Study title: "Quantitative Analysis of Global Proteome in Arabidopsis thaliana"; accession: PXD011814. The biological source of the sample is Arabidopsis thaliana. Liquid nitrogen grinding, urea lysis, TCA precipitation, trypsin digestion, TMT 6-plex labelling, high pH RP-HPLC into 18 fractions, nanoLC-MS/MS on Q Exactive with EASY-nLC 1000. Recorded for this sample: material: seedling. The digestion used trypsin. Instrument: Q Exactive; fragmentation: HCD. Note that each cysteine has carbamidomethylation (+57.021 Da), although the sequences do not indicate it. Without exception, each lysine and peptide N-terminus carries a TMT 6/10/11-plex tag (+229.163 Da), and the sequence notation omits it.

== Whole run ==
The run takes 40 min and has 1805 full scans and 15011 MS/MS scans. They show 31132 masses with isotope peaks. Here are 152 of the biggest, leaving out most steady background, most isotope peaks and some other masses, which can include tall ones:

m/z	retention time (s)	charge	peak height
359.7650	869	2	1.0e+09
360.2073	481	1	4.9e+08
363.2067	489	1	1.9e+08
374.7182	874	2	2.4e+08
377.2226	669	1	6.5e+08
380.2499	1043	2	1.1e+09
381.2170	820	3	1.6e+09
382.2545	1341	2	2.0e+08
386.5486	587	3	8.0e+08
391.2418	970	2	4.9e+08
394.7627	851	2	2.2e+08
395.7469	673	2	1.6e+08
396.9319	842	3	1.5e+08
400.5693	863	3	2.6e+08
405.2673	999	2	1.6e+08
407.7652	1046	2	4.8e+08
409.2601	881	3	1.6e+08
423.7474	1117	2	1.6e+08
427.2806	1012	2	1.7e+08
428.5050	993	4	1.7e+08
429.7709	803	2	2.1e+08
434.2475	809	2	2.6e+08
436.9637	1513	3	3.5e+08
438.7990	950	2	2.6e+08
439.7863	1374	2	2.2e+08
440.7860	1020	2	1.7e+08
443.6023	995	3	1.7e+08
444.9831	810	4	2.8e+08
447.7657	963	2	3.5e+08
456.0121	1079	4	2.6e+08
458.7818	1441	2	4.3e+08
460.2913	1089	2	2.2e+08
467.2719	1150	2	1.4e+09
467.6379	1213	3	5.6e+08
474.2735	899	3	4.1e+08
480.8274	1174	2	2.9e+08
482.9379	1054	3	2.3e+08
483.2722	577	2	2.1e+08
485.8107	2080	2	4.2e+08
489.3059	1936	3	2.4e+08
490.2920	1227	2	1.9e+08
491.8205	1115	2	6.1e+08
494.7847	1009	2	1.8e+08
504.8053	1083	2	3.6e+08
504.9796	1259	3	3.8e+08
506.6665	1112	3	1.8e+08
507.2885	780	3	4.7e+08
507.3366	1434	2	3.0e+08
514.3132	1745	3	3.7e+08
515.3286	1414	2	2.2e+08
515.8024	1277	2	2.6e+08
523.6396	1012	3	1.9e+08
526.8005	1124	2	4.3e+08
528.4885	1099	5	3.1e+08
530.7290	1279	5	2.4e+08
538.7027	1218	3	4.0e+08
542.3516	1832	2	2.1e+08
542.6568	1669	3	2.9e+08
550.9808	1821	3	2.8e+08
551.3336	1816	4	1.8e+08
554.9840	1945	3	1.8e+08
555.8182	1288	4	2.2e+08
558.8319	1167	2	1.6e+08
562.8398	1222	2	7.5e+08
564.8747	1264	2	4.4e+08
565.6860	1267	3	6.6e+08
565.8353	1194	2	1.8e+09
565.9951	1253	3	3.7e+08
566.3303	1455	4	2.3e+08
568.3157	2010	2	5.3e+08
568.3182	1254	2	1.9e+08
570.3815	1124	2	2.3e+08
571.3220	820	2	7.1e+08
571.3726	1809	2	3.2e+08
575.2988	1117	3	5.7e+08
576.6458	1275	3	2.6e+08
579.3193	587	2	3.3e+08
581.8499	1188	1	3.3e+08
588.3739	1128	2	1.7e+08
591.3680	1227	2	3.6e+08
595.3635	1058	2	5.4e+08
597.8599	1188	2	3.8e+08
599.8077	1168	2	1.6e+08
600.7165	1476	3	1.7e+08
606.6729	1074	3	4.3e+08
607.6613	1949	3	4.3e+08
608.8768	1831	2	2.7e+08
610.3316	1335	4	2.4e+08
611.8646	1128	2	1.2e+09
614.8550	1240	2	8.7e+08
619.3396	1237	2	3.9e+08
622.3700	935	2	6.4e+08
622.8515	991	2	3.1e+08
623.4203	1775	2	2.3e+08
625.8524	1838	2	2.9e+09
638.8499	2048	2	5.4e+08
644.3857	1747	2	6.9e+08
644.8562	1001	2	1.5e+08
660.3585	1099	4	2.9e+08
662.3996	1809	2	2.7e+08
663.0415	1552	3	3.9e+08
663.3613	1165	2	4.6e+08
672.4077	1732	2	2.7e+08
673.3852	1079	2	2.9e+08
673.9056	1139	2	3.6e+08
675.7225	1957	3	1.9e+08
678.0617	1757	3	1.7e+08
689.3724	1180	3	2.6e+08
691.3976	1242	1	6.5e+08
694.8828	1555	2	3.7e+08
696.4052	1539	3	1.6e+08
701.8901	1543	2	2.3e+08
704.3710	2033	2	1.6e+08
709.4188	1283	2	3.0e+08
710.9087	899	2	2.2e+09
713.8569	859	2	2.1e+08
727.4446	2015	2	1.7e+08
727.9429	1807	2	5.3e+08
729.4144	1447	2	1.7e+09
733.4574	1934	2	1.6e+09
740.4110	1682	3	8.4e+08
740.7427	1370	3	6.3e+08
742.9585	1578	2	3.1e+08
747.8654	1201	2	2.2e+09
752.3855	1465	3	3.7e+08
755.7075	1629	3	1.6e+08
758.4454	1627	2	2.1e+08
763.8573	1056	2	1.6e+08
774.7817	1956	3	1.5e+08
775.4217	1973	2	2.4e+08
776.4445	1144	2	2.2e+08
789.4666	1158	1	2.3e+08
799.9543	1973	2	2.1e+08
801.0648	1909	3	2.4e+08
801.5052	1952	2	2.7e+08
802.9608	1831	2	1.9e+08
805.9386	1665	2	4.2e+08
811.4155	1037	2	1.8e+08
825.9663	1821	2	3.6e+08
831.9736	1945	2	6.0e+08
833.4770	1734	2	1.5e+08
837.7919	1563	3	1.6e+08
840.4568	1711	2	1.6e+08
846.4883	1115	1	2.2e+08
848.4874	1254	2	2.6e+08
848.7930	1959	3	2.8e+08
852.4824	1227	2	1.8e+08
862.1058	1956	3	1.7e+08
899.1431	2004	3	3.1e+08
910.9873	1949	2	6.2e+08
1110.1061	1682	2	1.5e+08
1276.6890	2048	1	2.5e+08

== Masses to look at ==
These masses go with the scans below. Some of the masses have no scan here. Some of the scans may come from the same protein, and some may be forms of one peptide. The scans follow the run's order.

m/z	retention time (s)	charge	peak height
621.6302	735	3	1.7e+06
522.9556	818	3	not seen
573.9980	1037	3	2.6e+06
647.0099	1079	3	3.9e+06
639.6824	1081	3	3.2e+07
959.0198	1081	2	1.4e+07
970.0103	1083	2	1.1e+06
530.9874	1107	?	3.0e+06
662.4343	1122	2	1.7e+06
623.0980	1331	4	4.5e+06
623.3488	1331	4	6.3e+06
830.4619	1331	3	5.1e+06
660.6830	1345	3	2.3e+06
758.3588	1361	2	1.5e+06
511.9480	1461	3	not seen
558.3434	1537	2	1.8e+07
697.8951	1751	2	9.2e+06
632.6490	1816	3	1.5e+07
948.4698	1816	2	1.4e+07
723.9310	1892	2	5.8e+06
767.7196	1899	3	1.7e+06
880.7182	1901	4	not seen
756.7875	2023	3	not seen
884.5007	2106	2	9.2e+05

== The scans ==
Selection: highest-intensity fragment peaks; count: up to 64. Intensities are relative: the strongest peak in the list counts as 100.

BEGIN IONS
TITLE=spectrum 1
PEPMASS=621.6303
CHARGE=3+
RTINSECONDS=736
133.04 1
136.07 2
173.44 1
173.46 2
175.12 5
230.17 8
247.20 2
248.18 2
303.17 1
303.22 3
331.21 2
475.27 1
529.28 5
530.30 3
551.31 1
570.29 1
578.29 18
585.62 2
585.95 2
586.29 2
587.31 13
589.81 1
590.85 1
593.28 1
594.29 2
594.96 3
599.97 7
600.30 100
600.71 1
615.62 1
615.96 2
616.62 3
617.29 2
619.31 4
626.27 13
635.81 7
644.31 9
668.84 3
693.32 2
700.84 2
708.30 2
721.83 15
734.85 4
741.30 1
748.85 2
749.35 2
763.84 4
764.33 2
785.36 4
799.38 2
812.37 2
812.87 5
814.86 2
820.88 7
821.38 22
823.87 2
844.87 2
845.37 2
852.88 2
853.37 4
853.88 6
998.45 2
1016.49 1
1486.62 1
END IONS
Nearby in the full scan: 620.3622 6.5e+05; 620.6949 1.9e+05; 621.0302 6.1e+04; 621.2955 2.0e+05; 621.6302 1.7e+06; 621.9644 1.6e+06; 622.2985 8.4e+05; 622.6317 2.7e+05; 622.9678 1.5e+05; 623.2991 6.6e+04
Fragment ions: y1 at 175.12; y2 at 303.17; y4 at 626.27; y5 at 741.30; y7^2 at 578.29; y8^2 at 635.81; y9^2 at 693.32; b1 at 331.21; b3 at 593.28; b4 at 708.30; b7^2 at 619.31; b8^2 at 700.84; b10^2 at 844.87; b3-64 at 529.28; b4-64 at 644.31; a1 at 303.22; parent-64^3 at 600.30; parent-18^3 at 615.62; parent-17^3 at 615.96; immonium C(cam) at 133.04; immonium Y at 136.07; intact tag at 230.17; b10^2 M+1 at 845.37
Likeliest peptide: TM[+15.9949]DDGKDYCQR
Estimated confidence: 99%
Competing matches: none
Source protein: Prefoldin subunit 5 (PFD5, P57742)

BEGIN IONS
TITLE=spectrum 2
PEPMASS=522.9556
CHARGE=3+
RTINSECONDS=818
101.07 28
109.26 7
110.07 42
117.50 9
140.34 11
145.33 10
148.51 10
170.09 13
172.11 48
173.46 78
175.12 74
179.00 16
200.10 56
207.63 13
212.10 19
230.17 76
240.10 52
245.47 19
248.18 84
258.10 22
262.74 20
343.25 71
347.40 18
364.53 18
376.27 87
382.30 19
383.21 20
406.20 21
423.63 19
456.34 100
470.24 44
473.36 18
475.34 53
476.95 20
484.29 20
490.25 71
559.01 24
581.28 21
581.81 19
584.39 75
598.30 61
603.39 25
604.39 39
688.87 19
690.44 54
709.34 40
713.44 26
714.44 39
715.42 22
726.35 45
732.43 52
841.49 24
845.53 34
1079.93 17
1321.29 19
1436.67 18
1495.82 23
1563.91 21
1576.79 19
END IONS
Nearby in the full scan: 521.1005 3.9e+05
Fragment ions: y1 at 175.12; y3 at 383.21; y4 at 470.24; y5 at 598.30; y6 at 726.35; b1 at 343.25; b2 at 456.34; b3 at 584.39; b4 at 713.44; b5 at 841.49; y5-17 at 581.28; y6-17 at 709.34; immonium Q at 101.07; immonium H at 110.07; intact tag at 230.17
Likeliest peptide: LLQEQQQSHAR
Estimated confidence: 99%
Competing matches: none
Source protein: GYF domain-containing protein (At1g27430, F4HSW8)

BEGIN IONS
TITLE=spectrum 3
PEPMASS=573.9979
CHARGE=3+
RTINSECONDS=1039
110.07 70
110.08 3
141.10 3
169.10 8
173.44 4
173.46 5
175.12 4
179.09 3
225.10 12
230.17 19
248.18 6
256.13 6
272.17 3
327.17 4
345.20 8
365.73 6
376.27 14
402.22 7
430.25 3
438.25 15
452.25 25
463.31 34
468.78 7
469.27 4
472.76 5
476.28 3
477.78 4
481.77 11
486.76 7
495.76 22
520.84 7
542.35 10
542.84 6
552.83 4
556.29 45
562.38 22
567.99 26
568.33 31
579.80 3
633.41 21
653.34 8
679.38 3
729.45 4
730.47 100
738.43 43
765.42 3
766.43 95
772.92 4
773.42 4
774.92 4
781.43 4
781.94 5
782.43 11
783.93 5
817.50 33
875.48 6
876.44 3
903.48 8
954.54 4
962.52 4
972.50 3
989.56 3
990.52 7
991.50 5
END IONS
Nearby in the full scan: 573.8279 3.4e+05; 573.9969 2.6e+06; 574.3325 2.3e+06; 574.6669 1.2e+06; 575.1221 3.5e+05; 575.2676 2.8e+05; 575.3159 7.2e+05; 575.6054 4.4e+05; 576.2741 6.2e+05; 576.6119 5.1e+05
Fragment ions: y1 at 376.27; y2 at 463.31; y3 at 562.38; y4 at 633.41; y5 at 730.47; y5^2 at 365.73; y6 at 817.50; y7 at 954.54; y7^2 at 477.78; b1 at 345.20; b2 at 402.22; b4 at 556.29; b5 at 653.34; b6 at 766.43; b7 at 903.48; b7^2 at 452.25; b8 at 990.52; b8^2 at 495.76; b10^2 at 579.80; y7-18^2 at 468.78; y7-17^2 at 469.27; b8-18 at 972.50; b8-18^2 at 486.76; a6 at 738.43; a8 at 962.52; parent-18^3 at 567.99; parent-17^3 at 568.33; internal-PA-28 at 141.10; internal-PA at 169.10; internal-HS at 225.10; internal-SPA at 256.13; immonium H at 110.07; intact tag at 230.17
Likeliest peptide: DGPGPLHSPAVSK
Estimated confidence: 99%
Competing matches: none
Source protein: Eukaryotic translation initiation factor isoform 4G-1 (EIF(ISO)4G1, Q93ZT6)

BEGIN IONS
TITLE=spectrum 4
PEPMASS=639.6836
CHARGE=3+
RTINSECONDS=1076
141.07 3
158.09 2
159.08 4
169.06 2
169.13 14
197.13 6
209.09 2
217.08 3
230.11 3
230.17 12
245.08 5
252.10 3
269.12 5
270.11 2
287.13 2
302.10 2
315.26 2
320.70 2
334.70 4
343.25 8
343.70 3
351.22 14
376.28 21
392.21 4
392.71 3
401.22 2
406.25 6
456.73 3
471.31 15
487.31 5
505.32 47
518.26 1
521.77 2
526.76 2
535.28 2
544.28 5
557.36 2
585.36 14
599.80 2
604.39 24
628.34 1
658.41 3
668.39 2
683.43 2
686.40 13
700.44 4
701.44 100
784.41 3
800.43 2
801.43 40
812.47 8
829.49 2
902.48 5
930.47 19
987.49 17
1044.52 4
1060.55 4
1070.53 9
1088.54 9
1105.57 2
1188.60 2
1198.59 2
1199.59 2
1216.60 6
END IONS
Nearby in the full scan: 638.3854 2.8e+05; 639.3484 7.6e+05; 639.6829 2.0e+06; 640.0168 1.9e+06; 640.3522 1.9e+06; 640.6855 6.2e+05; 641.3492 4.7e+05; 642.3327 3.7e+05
Fragment ions: y1 at 376.28; y2 at 505.32; y3 at 604.39; y4 at 701.44; y4^2 at 351.22; y5 at 829.49; b1 at 343.25; b2 at 471.31; b3 at 585.36; b4 at 686.40; b5 at 801.43; b6 at 930.47; b7 at 987.49; b8 at 1088.54; b9 at 1216.60; y2-18 at 487.31; y4-18 at 683.43; y5-17 at 812.47; y5-18^2 at 406.25; b4-18 at 668.39; b5-17 at 784.41; b8-18 at 1070.53; b9-18 at 1198.59; a1 at 315.26; a3 at 557.36; a4 at 658.41; a6 at 902.48; a8 at 1060.55; a9 at 1188.60; internal-GT-18 at 141.07; internal-GT at 159.08; internal-PV-28 at 169.13; internal-PV at 197.13; internal-TD at 217.08; internal-TQ at 230.11; internal-DE at 245.08; internal-GTQ-18 at 269.12; internal-GTQ at 287.13; internal-DEG at 302.10; intact tag at 230.17; b9-18 M+1 at 1199.59
Likeliest peptide: LQNTDEGTQPVEK
Estimated confidence: 99%
Competing matches: none
Source protein: Protein TIC 62, chloroplastic (TIC62, Q8H0U5)

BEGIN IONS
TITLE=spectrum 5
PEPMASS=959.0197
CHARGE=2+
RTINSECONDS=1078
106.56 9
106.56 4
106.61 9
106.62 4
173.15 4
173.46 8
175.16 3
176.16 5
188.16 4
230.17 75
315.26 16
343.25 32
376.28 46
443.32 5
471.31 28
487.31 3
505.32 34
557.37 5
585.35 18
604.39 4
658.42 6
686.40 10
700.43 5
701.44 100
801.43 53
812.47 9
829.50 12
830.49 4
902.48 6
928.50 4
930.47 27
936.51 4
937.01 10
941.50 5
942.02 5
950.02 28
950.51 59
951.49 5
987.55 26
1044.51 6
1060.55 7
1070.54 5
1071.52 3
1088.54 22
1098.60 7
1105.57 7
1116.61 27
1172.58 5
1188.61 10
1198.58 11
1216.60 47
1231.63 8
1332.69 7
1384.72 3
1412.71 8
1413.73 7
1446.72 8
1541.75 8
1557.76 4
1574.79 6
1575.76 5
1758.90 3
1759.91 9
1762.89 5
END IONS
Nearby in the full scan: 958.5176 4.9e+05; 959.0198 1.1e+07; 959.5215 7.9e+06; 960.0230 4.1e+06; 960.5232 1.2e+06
Same neutral mass as scan 4, in a different charge state and at about the same time. The peaks in common include scan 4's b6, b8, b9, y1, y2, y3, y4 and y5.
Fragment ions: y1 at 376.28; y2 at 505.32; y3 at 604.39; y4 at 701.44; y5 at 829.50; y7 at 987.55; y8 at 1116.61; y9 at 1231.63; y10 at 1332.69; y11 at 1446.72; y12 at 1574.79; b1 at 343.25; b2 at 471.31; b3 at 585.35; b4 at 686.40; b5 at 801.43; b6 at 930.47; b8 at 1088.54; b9 at 1216.60; b11 at 1412.71; b12 at 1541.75; y2-18 at 487.31; y5-17 at 812.47; y8-18 at 1098.60; y12-17 at 1557.76; b8-18 at 1070.54; b8-17 at 1071.52; b9-18 at 1198.58; a1 at 315.26; a2 at 443.32; a3 at 557.37; a6 at 902.48; a8 at 1060.55; a9 at 1188.61; a11 at 1384.72; parent-18^2 at 950.02; parent-17^2 at 950.51; intact tag at 230.17
Likeliest peptide: LQNTDEGTQPVEK
Estimated confidence: 99%
Competing matches: none
Source protein: Protein TIC 62, chloroplastic (TIC62, Q8H0U5)

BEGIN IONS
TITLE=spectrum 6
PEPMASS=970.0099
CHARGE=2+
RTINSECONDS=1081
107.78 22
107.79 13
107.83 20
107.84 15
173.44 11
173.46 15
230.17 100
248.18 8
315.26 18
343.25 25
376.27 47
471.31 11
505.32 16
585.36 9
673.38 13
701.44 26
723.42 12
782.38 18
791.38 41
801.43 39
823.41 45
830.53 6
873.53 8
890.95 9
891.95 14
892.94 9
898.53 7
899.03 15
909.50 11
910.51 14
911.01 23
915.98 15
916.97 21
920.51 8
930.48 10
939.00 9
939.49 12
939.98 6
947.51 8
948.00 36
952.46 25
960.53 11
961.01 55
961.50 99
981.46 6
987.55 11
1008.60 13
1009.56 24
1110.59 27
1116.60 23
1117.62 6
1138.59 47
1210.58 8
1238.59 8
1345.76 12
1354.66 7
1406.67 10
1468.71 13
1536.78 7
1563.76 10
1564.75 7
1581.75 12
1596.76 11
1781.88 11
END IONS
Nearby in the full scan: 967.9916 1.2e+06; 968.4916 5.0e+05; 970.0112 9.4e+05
Compared with scan 4, the neutral mass is about 21.98 Da heavier. The peaks in common include that scan's b1, b2, b3, b5, y1, y2 and y4. Shifted by that mass: that scan's b6 to 952.46, b9 to 1238.59.
Fragment ions: y1 at 376.27; y2 at 505.32; y4 at 701.44; y8 at 1138.59; y10 at 1354.66; y11 at 1468.71; y12 at 1596.76; b1 at 343.25; b2 at 471.31; b3 at 585.36; b5 at 801.43; b6 at 952.46; b9 at 1238.59; b12 at 1563.76; a1 at 315.26; parent-18^2 at 961.01; parent-17^2 at 961.50; intact tag at 230.17
Likeliest peptide: LQNTDEGTQPVEK with a sodium ion in place of a proton (+21.982 Da) (unlocalised)
Estimated confidence: 90%
Competing matches: none
Source protein: Protein TIC 62, chloroplastic (TIC62, Q8H0U5)

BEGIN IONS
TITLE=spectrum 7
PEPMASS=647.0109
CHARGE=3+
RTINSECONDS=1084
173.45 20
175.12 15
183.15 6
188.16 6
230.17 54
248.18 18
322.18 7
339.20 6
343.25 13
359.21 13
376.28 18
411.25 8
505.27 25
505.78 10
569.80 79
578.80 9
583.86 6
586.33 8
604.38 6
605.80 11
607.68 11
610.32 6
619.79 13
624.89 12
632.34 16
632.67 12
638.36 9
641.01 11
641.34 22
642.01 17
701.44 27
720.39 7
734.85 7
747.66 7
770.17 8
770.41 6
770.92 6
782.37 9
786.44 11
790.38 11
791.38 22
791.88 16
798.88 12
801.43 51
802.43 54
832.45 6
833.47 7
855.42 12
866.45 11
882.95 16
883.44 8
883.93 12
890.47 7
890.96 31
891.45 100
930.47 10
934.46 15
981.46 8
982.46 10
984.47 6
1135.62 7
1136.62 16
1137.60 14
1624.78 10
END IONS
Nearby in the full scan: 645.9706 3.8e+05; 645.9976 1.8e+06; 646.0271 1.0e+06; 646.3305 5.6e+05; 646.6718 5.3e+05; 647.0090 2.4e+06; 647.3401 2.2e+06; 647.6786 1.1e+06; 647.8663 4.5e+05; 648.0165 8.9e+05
Same neutral mass as scan 6, at another charge and at about the same time. Recurring here: that scan's b1, b5, y1 and y4.
Fragment ions: y1 at 376.28; y3 at 604.38; y4 at 701.44; y8^2 at 569.80; y11^2 at 734.85; y12^2 at 798.88; b1 at 343.25; b5 at 801.43; y12-17^2 at 790.38; parent-18^3 at 641.01; parent-17^3 at 641.34; intact tag at 230.17
Likeliest peptide: LQNTDEGTQPVEK plus a sodium ion in place of a proton (+21.982 Da), site not determined
Estimated confidence: 90%
Competing matches: none
Source protein: Protein TIC 62, chloroplastic (TIC62, Q8H0U5)

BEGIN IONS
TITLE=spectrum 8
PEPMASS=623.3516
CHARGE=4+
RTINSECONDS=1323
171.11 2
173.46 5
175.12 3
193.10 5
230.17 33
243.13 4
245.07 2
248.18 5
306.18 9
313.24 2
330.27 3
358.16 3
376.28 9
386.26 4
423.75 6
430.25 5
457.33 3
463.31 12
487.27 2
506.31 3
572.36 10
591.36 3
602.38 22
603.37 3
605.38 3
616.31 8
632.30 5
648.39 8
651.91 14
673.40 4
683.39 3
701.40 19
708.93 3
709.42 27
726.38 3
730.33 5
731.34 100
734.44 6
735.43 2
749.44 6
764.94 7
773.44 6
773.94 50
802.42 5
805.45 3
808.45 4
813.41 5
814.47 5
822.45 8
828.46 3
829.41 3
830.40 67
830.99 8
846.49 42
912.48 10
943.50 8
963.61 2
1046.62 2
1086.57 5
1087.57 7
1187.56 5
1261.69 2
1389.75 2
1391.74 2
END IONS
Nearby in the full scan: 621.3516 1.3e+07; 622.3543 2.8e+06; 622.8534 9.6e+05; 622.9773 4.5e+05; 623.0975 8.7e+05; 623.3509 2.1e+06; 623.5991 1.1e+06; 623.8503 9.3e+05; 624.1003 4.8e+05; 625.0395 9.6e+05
Fragment ions: y1 at 376.28; y2 at 463.31; y4 at 648.39; y5 at 749.44; y6 at 846.49; y6^2 at 423.75; y7^2 at 602.38; y8^2 at 651.91; y9^2 at 709.42; y10^2 at 773.94; b2 at 430.25; b3 at 487.27; b4 at 616.31; b5 at 731.34; b7 at 943.50; b9 at 1187.56; b11^2 at 822.45; y10-18^2 at 764.94; y16-17^2 at 1086.57; internal-IE at 243.13; internal-ED at 245.07; internal-IED at 358.16; internal-VK at 457.33; internal-DVK at 572.36; internal-EDVK at 701.40; intact tag at 230.17
Likeliest peptide: AEGEDVIEDVKPTGQSK isolated at M+1
Estimated confidence: 99%
Competing matches: none
Source protein: Coatomer subunit delta (At5g05010, Q93Y22)

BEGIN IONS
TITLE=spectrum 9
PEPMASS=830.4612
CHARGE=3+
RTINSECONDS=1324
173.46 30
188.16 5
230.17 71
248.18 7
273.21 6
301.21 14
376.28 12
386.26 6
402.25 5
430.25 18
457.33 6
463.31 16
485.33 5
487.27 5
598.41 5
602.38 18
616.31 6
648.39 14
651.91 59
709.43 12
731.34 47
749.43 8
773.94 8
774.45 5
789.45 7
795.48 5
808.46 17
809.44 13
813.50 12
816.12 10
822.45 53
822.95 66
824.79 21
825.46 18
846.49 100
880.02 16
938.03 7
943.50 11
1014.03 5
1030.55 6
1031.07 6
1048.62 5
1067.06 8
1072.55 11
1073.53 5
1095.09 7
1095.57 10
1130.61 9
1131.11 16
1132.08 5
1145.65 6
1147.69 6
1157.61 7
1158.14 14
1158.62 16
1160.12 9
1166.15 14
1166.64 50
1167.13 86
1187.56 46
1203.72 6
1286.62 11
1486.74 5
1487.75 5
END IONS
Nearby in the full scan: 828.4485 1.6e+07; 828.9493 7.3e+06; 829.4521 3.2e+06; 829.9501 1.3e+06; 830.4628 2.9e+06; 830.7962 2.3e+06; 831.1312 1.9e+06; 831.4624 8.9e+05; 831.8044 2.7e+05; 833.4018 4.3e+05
Fragment ions: y1 at 376.28; y2 at 463.31; y4 at 648.39; y5 at 749.43; y6 at 846.49; y7^2 at 602.38; y8^2 at 651.91; y9^2 at 709.43; y10^2 at 773.94; y12^2 at 880.02; y16^2 at 1095.09; b1 at 301.21; b2 at 430.25; b3 at 487.27; b4 at 616.31; b5 at 731.34; b7 at 943.50; b8 at 1072.55; b9 at 1187.56; b10 at 1286.62; b11^2 at 822.45; b15^2 at 1014.03; a1 at 273.21; a2 at 402.25; parent-17^3 at 824.79; internal-VK at 457.33; intact tag at 230.17; b11^2 M+1 at 822.95
Likeliest peptide: AEGEDVIEDVKPTGQSK
Estimated confidence: 99%
Competing matches: none
Source protein: Coatomer subunit delta (At5g05010, Q93Y22)

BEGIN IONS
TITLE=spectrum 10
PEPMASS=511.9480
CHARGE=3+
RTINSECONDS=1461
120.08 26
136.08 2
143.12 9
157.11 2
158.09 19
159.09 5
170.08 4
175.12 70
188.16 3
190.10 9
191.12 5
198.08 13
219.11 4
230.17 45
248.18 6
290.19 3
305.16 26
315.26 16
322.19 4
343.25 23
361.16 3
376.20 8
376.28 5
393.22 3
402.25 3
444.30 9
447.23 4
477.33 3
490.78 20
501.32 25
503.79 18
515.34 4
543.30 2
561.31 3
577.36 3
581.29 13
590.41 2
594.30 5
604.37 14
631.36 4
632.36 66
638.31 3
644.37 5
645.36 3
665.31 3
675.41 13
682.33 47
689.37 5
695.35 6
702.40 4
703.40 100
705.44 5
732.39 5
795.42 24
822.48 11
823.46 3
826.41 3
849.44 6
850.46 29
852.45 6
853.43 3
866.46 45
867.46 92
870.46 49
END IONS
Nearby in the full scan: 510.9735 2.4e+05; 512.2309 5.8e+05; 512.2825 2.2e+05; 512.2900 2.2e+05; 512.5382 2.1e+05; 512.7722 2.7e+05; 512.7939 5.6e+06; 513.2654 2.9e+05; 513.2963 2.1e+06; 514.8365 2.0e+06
Fragment ions: y1 at 175.12; y5 at 645.36; y6 at 732.39; b3 at 561.31; b4 at 689.37; y1-18 at 157.11; y1-17 at 158.09; b3-18 at 543.30; intact tag at 230.17
Likeliest peptide: ETTQLSDEILR
Estimated confidence: 90%
Competing matches: none
Source protein: Eukaryotic translation initiation factor isoform 4G-1 (EIF(ISO)4G1, Q93ZT6)

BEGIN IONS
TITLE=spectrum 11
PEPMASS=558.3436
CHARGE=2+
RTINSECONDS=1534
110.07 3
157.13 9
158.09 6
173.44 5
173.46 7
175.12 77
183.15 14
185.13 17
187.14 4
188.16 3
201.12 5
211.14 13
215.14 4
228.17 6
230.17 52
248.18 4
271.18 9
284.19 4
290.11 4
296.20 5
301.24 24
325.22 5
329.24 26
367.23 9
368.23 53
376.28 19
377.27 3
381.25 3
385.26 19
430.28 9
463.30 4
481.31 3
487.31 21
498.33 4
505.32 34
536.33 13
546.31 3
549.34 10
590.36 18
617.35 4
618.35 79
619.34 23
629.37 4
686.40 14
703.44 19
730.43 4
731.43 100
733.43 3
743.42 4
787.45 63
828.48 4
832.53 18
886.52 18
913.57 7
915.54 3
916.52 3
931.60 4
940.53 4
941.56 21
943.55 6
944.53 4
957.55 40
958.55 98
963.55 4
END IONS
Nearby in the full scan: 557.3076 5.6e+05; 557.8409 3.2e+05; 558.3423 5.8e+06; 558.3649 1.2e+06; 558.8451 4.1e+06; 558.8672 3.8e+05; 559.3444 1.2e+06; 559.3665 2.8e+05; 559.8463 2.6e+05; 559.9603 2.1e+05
Fragment ions: y1 at 175.12; y3 at 385.26; y4 at 498.33; y5 at 629.37; y6 at 686.40; y7 at 787.45; b1 at 329.24; b2 at 430.28; b3 at 487.31; b4 at 618.35; b5 at 731.43; b6 at 828.48; b7 at 941.56; y1-17 at 158.09; y2-17 at 271.18; y3-17 at 368.23; y4-17 at 481.31; a1 at 301.24; a4 at 590.36; a5 at 703.44; a7 at 913.57; parent-18^2 at 549.34; internal-IP-28 at 183.15; internal-IP at 211.14; internal-TGM at 290.11; intact tag at 230.17
Likeliest peptide: VTGMIPLR
Estimated confidence: 99%
Competing matches: none
Source protein: Coatomer subunit delta (At5g05010, Q93Y22)

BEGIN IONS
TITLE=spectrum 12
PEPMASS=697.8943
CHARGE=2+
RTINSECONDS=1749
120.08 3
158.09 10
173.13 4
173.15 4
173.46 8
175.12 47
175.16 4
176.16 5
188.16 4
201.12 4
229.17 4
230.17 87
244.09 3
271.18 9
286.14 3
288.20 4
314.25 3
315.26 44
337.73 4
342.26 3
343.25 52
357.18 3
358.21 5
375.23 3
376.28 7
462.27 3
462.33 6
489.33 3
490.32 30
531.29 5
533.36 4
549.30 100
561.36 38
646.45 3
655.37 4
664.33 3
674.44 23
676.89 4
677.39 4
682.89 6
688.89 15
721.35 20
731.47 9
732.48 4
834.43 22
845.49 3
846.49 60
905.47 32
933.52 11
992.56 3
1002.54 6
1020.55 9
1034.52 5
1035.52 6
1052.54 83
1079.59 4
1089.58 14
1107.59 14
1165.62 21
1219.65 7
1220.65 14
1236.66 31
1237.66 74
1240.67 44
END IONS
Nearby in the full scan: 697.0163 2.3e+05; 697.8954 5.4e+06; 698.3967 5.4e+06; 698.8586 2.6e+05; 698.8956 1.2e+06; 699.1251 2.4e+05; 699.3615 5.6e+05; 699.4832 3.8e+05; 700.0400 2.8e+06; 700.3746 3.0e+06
Fragment ions: y1 at 175.12; y2 at 288.20; y3 at 375.23; y4 at 462.27; y5 at 549.30; y7 at 721.35; y8 at 834.43; y9 at 905.47; y10 at 1052.54; b1 at 343.25; b2 at 490.32; b3 at 561.36; b4 at 674.44; b5 at 731.47; b6 at 846.49; b7 at 933.52; b8 at 1020.55; b9 at 1107.59; y1-17 at 158.09; y2-17 at 271.18; y3-17 at 358.21; y5-18 at 531.29; y10-18 at 1034.52; y10-17 at 1035.52; b8-18 at 1002.54; b9-18 at 1089.58; a1 at 315.26; a2 at 462.33; a3 at 533.36; a4 at 646.45; a8 at 992.56; a9 at 1079.59; parent-18^2 at 688.89; internal-SL-28 at 173.13; internal-SL at 201.12; internal-LGD at 286.14; internal-ALGD at 357.18; immonium F at 120.08; intact tag at 230.17
Likeliest peptide: IFALGDSSSLR
Estimated confidence: 99%
Competing matches: none
Source protein: Alternative NAD(P)H-ubiquinone oxidoreductase C1, chloroplastic/mitochondrial (NDC1, Q8GXR9)

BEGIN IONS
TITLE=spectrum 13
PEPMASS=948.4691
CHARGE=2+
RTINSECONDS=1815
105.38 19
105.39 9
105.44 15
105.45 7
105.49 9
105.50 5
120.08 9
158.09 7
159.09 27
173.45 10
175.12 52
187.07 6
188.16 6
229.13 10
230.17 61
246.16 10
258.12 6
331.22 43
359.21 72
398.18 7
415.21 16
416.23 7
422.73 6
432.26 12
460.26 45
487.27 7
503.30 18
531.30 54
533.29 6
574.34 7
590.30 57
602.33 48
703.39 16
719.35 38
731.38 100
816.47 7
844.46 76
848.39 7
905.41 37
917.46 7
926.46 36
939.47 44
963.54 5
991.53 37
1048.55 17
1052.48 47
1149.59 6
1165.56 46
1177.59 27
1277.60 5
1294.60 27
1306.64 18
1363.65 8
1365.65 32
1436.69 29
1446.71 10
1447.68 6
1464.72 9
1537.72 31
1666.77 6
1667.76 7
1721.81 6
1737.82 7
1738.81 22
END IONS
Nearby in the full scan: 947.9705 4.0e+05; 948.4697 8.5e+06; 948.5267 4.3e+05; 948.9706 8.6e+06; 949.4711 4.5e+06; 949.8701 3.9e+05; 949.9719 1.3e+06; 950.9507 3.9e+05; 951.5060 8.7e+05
Fragment ions: y1 at 175.12; y2 at 246.16; y5 at 590.30; y6 at 719.35; y7 at 848.39; y8 at 905.41; y9 at 1052.48; y10 at 1165.56; y11 at 1294.60; y12 at 1365.65; y13 at 1436.69; y14 at 1537.72; b1 at 359.21; b2 at 460.26; b3 at 531.30; b4 at 602.33; b5 at 731.38; b6 at 844.46; b7 at 991.53; b8 at 1048.55; b9 at 1177.59; b10 at 1306.64; b11 at 1363.65; b14 at 1721.81; y1-17 at 158.09; y2-17 at 229.13; y3-17 at 415.21; a1 at 331.22; a2 at 432.26; a3 at 503.30; a4 at 574.34; a5 at 703.39; a6 at 816.47; a7 at 963.54; a9 at 1149.59; parent-18^2 at 939.47; internal-GE at 187.07; internal-WA at 258.12; immonium F at 120.08; immonium W at 159.09; intact tag at 230.17
Likeliest peptide: ETAAELFGEEGTWAR
Estimated confidence: 99%
Competing matches: none
Source protein: Eukaryotic translation initiation factor isoform 4G-1 (EIF(ISO)4G1, Q93ZT6)

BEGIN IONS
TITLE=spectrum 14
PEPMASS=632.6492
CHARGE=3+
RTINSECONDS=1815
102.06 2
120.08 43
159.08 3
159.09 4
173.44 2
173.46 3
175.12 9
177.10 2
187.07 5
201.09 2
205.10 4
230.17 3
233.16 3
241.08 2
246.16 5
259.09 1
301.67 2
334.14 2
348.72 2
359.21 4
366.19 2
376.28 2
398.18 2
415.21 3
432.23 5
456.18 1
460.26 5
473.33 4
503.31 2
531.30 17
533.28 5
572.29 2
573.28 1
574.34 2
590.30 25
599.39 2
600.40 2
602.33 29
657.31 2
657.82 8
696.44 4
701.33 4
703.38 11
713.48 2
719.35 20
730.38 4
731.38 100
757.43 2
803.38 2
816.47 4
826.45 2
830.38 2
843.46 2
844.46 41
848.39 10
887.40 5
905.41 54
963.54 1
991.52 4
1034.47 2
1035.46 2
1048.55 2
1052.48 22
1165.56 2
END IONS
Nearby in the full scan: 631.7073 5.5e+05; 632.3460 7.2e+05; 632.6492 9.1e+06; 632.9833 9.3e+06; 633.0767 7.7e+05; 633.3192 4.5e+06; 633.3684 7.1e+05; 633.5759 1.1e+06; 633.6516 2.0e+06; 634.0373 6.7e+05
Same neutral mass as scan 13, in a different charge state and at about the same time. The peaks in common include scan 13's y1, y2, y5, y6, y7, y8, y9 and y10.
Fragment ions: y1 at 175.12; y2 at 246.16; y3 at 432.23; y4 at 533.28; y5 at 590.30; y6 at 719.35; y7 at 848.39; y8 at 905.41; y9 at 1052.48; y10 at 1165.56; b1 at 359.21; b2 at 460.26; b3 at 531.30; b4 at 602.33; b5 at 731.38; b6 at 844.46; b7 at 991.52; b8 at 1048.55; y3-17 at 415.21; y5-18 at 572.29; y5-17 at 573.28; y6-18 at 701.33; y7-18 at 830.38; y8-18 at 887.40; y9-18 at 1034.47; b6-18 at 826.45; a3 at 503.31; a4 at 574.34; a5 at 703.38; a6 at 816.47; a7 at 963.54; internal-GT at 159.08; internal-FG-28 at 177.10; internal-GE at 187.07; internal-AE at 201.09; internal-FG at 205.10; internal-EE-18 at 241.08; internal-EE at 259.09; internal-FGE at 334.14; immonium E at 102.06; immonium F at 120.08; immonium W at 159.09; intact tag at 230.17
Likeliest peptide: ETAAELFGEEGTWAR
Estimated confidence: 99%
Competing matches: none
Source protein: Eukaryotic translation initiation factor isoform 4G-1 (EIF(ISO)4G1, Q93ZT6)

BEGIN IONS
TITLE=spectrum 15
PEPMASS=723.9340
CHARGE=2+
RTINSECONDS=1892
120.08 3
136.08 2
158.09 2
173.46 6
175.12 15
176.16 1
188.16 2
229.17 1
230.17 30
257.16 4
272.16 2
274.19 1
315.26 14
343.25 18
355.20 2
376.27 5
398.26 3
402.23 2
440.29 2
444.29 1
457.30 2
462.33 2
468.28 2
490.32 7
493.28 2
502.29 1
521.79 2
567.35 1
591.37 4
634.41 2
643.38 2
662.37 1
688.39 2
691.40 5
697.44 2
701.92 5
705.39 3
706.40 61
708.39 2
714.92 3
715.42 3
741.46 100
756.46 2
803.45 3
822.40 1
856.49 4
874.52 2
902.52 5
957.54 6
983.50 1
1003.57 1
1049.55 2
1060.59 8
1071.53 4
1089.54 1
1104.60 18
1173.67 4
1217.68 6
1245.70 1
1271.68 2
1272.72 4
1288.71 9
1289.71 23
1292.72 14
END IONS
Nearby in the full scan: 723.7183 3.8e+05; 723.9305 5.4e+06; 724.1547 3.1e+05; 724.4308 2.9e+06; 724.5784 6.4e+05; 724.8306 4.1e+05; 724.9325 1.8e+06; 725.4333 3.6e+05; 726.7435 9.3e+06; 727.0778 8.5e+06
Fragment ions: y1 at 175.12; y2 at 274.19; y4 at 444.29; y7 at 741.46; y8 at 856.49; y9 at 957.54; y10 at 1104.60; b1 at 343.25; b2 at 490.32; b3 at 591.37; b4 at 706.40; b5 at 803.45; b6 at 902.52; b7 at 1003.57; b8 at 1060.59; b9 at 1173.67; y1-17 at 158.09; y2-17 at 257.16; b4-18 at 688.39; a1 at 315.26; a2 at 462.33; a6 at 874.52; parent-18^2 at 714.92; parent-17^2 at 715.42; internal-TGL at 272.16; internal-PVTG at 355.20; internal-PVTGL at 468.28; internal-PVTGLV at 567.35; immonium F at 120.08; intact tag at 230.17
Likeliest peptide: IFTDPVTGLVR
Estimated confidence: 90%
Competing matches: none
Source protein: hypothetical protein (At3g18580, A0A384L859)

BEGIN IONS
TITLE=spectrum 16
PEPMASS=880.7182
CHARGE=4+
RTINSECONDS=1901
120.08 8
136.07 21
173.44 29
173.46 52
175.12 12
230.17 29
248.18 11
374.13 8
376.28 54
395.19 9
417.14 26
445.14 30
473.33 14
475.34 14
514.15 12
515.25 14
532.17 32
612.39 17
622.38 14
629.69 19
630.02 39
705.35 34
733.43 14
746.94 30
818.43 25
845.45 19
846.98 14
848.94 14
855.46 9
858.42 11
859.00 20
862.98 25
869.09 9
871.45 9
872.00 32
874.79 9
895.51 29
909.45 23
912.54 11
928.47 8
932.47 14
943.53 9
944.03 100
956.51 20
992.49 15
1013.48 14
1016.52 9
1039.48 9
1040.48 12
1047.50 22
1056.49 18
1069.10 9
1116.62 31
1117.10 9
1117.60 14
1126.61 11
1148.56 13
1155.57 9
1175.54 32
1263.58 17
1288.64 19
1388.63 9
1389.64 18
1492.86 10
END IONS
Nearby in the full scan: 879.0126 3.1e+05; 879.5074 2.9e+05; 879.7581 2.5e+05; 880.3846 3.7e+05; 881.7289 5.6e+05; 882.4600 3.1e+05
Fragment ions: y1 at 376.28; y6^2 at 612.39; y9 at 1492.86; y9^2 at 746.94; y11^2 at 846.98; y12^2 at 895.51; y13^2 at 944.03; y13^3 at 629.69; y16^2 at 1116.62; b4 at 705.35; b5 at 818.43; b6 at 932.47; b7 at 1047.50; b8 at 1175.54; b9 at 1288.64; internal-PPAE at 395.19; immonium F at 120.08; intact tag at 230.17; y13^3 M+1 at 630.02
Likeliest peptide: LCSDINDQLPTFPPAEPGDKEITFK
Estimated confidence: 99%
Competing matches: none
Source protein: Eukaryotic translation initiation factor isoform 4G-1 (EIF(ISO)4G1, Q93ZT6)

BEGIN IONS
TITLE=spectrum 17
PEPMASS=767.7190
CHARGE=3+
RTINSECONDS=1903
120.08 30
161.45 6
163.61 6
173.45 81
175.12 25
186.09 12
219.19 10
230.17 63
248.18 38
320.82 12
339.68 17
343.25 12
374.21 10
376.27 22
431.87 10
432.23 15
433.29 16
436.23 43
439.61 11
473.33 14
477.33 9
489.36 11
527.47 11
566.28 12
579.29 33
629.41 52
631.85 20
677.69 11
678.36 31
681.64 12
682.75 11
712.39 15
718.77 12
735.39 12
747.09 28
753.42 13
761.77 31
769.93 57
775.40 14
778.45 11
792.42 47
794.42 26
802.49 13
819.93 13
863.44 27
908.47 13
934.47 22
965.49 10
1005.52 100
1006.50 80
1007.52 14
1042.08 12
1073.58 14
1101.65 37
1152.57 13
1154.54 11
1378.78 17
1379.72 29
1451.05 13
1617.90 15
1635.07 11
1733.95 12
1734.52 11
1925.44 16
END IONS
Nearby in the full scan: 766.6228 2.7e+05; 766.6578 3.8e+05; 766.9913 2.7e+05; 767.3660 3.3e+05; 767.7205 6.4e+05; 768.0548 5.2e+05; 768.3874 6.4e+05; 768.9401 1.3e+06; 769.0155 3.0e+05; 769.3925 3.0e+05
Fragment ions: y1 at 175.12; y7 at 794.42; y8 at 908.47; y9 at 1005.52; y10 at 1152.57; b2 at 432.23; b3 at 579.29; b4 at 678.36; b5 at 792.42; b6 at 863.44; b7 at 934.47; immonium F at 120.08; intact tag at 230.17
Likeliest peptide: DSFVNAANTFPNFANSVTR
Estimated confidence: 99%
Competing matches: none
Source protein: Endochitinase At2g43590 (At2g43590, O24658)

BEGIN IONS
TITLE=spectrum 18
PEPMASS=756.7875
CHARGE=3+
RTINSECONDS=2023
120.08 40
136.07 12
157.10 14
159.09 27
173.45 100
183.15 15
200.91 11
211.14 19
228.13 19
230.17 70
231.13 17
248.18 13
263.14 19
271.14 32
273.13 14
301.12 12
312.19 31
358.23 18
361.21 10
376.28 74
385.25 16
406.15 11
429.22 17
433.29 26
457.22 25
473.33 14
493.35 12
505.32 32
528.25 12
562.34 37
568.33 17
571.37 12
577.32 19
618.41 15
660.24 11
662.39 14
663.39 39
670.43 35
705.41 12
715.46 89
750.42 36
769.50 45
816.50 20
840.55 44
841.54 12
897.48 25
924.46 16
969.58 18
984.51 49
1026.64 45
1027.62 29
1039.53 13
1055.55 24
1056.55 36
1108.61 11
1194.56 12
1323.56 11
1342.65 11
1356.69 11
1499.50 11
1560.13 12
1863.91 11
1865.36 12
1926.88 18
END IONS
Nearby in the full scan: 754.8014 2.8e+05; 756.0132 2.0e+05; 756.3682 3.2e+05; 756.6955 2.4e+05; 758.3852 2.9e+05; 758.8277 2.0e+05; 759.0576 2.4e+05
Fragment ions: y1 at 376.28; y2 at 505.32; y3 at 618.41; y4 at 715.46; y4^2 at 358.23; y5 at 816.50; y7 at 1026.64; y12^2 at 750.42; b3 at 571.37; b4 at 670.43; b5 at 769.50; b6 at 840.55; b7 at 969.58; internal-PLT at 312.19; intact tag at 230.17
Likeliest peptide: IVEVVAETTAPLTPIEK
Estimated confidence: 99%
Competing matches: none
Source protein: Protein TIC 62, chloroplastic (TIC62, Q8H0U5)

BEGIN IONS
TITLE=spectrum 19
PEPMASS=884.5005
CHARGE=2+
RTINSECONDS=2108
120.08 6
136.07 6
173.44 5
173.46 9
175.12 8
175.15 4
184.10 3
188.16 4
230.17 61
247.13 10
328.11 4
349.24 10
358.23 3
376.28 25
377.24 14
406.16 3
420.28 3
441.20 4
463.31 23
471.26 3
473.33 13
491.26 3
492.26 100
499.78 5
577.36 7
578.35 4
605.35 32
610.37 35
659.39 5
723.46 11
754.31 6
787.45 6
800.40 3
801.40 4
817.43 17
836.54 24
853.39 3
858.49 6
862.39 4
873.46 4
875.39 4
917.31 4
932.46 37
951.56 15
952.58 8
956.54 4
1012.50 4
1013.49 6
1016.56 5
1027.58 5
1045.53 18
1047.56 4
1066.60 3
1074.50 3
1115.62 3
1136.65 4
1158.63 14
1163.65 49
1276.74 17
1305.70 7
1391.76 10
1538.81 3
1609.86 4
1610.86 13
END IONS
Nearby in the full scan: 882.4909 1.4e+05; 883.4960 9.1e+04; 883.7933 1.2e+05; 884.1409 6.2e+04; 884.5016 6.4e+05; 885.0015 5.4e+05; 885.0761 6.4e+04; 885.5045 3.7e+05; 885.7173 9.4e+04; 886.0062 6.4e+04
Fragment ions: y1 at 376.28; y2 at 463.31; y3 at 610.37; y4 at 723.46; y5 at 836.54; y6 at 951.56; y7 at 1066.60; y8 at 1163.65; y9 at 1276.74; y10 at 1391.76; b1 at 377.24; b2 at 492.26; b3 at 605.35; b5 at 817.43; b6 at 932.46; b7 at 1045.53; b8 at 1158.63; b9 at 1305.70; a1 at 349.24; a3 at 577.36; internal-DLPD at 441.20; immonium F at 120.08; intact tag at 230.17
Likeliest peptide: FDLPDDLIFSK
Estimated confidence: 99%
Competing matches: none
Source protein: GYF domain-containing protein (At1g27430, F4HSW8)

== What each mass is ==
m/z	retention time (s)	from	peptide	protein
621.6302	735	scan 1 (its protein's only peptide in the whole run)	TM[+15.9949]DDGKDYCQR	PFD5 (rests on one peptide)
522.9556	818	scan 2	LLQEQQQSHAR	GYF domain-containing protein (F4HSW8)
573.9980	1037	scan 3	DGPGPLHSPAVSK	EIF(ISO)4G1
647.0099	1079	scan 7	LQNTDEGTQPVEK + a sodium ion in place of a proton (+21.982 Da) (site open)	TIC62
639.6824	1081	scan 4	LQNTDEGTQPVEK	TIC62
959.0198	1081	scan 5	LQNTDEGTQPVEK	TIC62
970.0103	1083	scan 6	LQNTDEGTQPVEK + a sodium ion in place of a proton (+21.982 Da) (site open)	TIC62
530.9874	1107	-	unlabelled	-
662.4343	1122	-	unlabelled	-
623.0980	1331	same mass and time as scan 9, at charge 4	AEGEDVIEDVKPTGQSK	At5g05010
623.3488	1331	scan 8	AEGEDVIEDVKPTGQSK isolated at M+1	At5g05010
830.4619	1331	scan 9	AEGEDVIEDVKPTGQSK	At5g05010
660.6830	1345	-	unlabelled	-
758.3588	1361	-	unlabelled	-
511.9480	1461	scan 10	ETTQLSDEILR	EIF(ISO)4G1
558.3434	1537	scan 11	VTGMIPLR	At5g05010
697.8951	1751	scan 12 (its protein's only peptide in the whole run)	IFALGDSSSLR	NDC1 (rests on one peptide)
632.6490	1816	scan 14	ETAAELFGEEGTWAR	EIF(ISO)4G1
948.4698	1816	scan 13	ETAAELFGEEGTWAR	EIF(ISO)4G1
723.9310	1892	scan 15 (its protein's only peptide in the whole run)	IFTDPVTGLVR	hypothetical protein (A0A384L859) (rests on one peptide)
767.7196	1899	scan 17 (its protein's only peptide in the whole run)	DSFVNAANTFPNFANSVTR	At2g43590 (rests on one peptide)
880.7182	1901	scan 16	LCSDINDQLPTFPPAEPGDKEITFK	EIF(ISO)4G1
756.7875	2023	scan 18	IVEVVAETTAPLTPIEK	TIC62
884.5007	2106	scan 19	FDLPDDLIFSK	GYF domain-containing protein (F4HSW8)

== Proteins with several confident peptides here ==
- Scans 2 and 19: 2 peptides of GYF domain-containing protein (At1g27430, F4HSW8). These scans cover residues 6-16 and 827-837 of its 1492 residues.
- Scans 3, 10, 13, 14 and 16: 4 peptides of Eukaryotic translation initiation factor isoform 4G-1 (EIF(ISO)4G1, Q93ZT6). These scans cover residues 82-92, 96-110, 273-297 and 535-547 of its 780 residues.
- Scans 4, 5, 6, 7 and 18: 2 peptides of Protein TIC 62, chloroplastic (TIC62, Q8H0U5). These scans cover residues 130-142 and 305-321 of its 641 residues.
- Scans 8, 9 and 11: 2 peptides of Coatomer subunit delta (At5g05010, Q93Y22). These scans cover residues 259-275 and 497-504 of its 527 residues.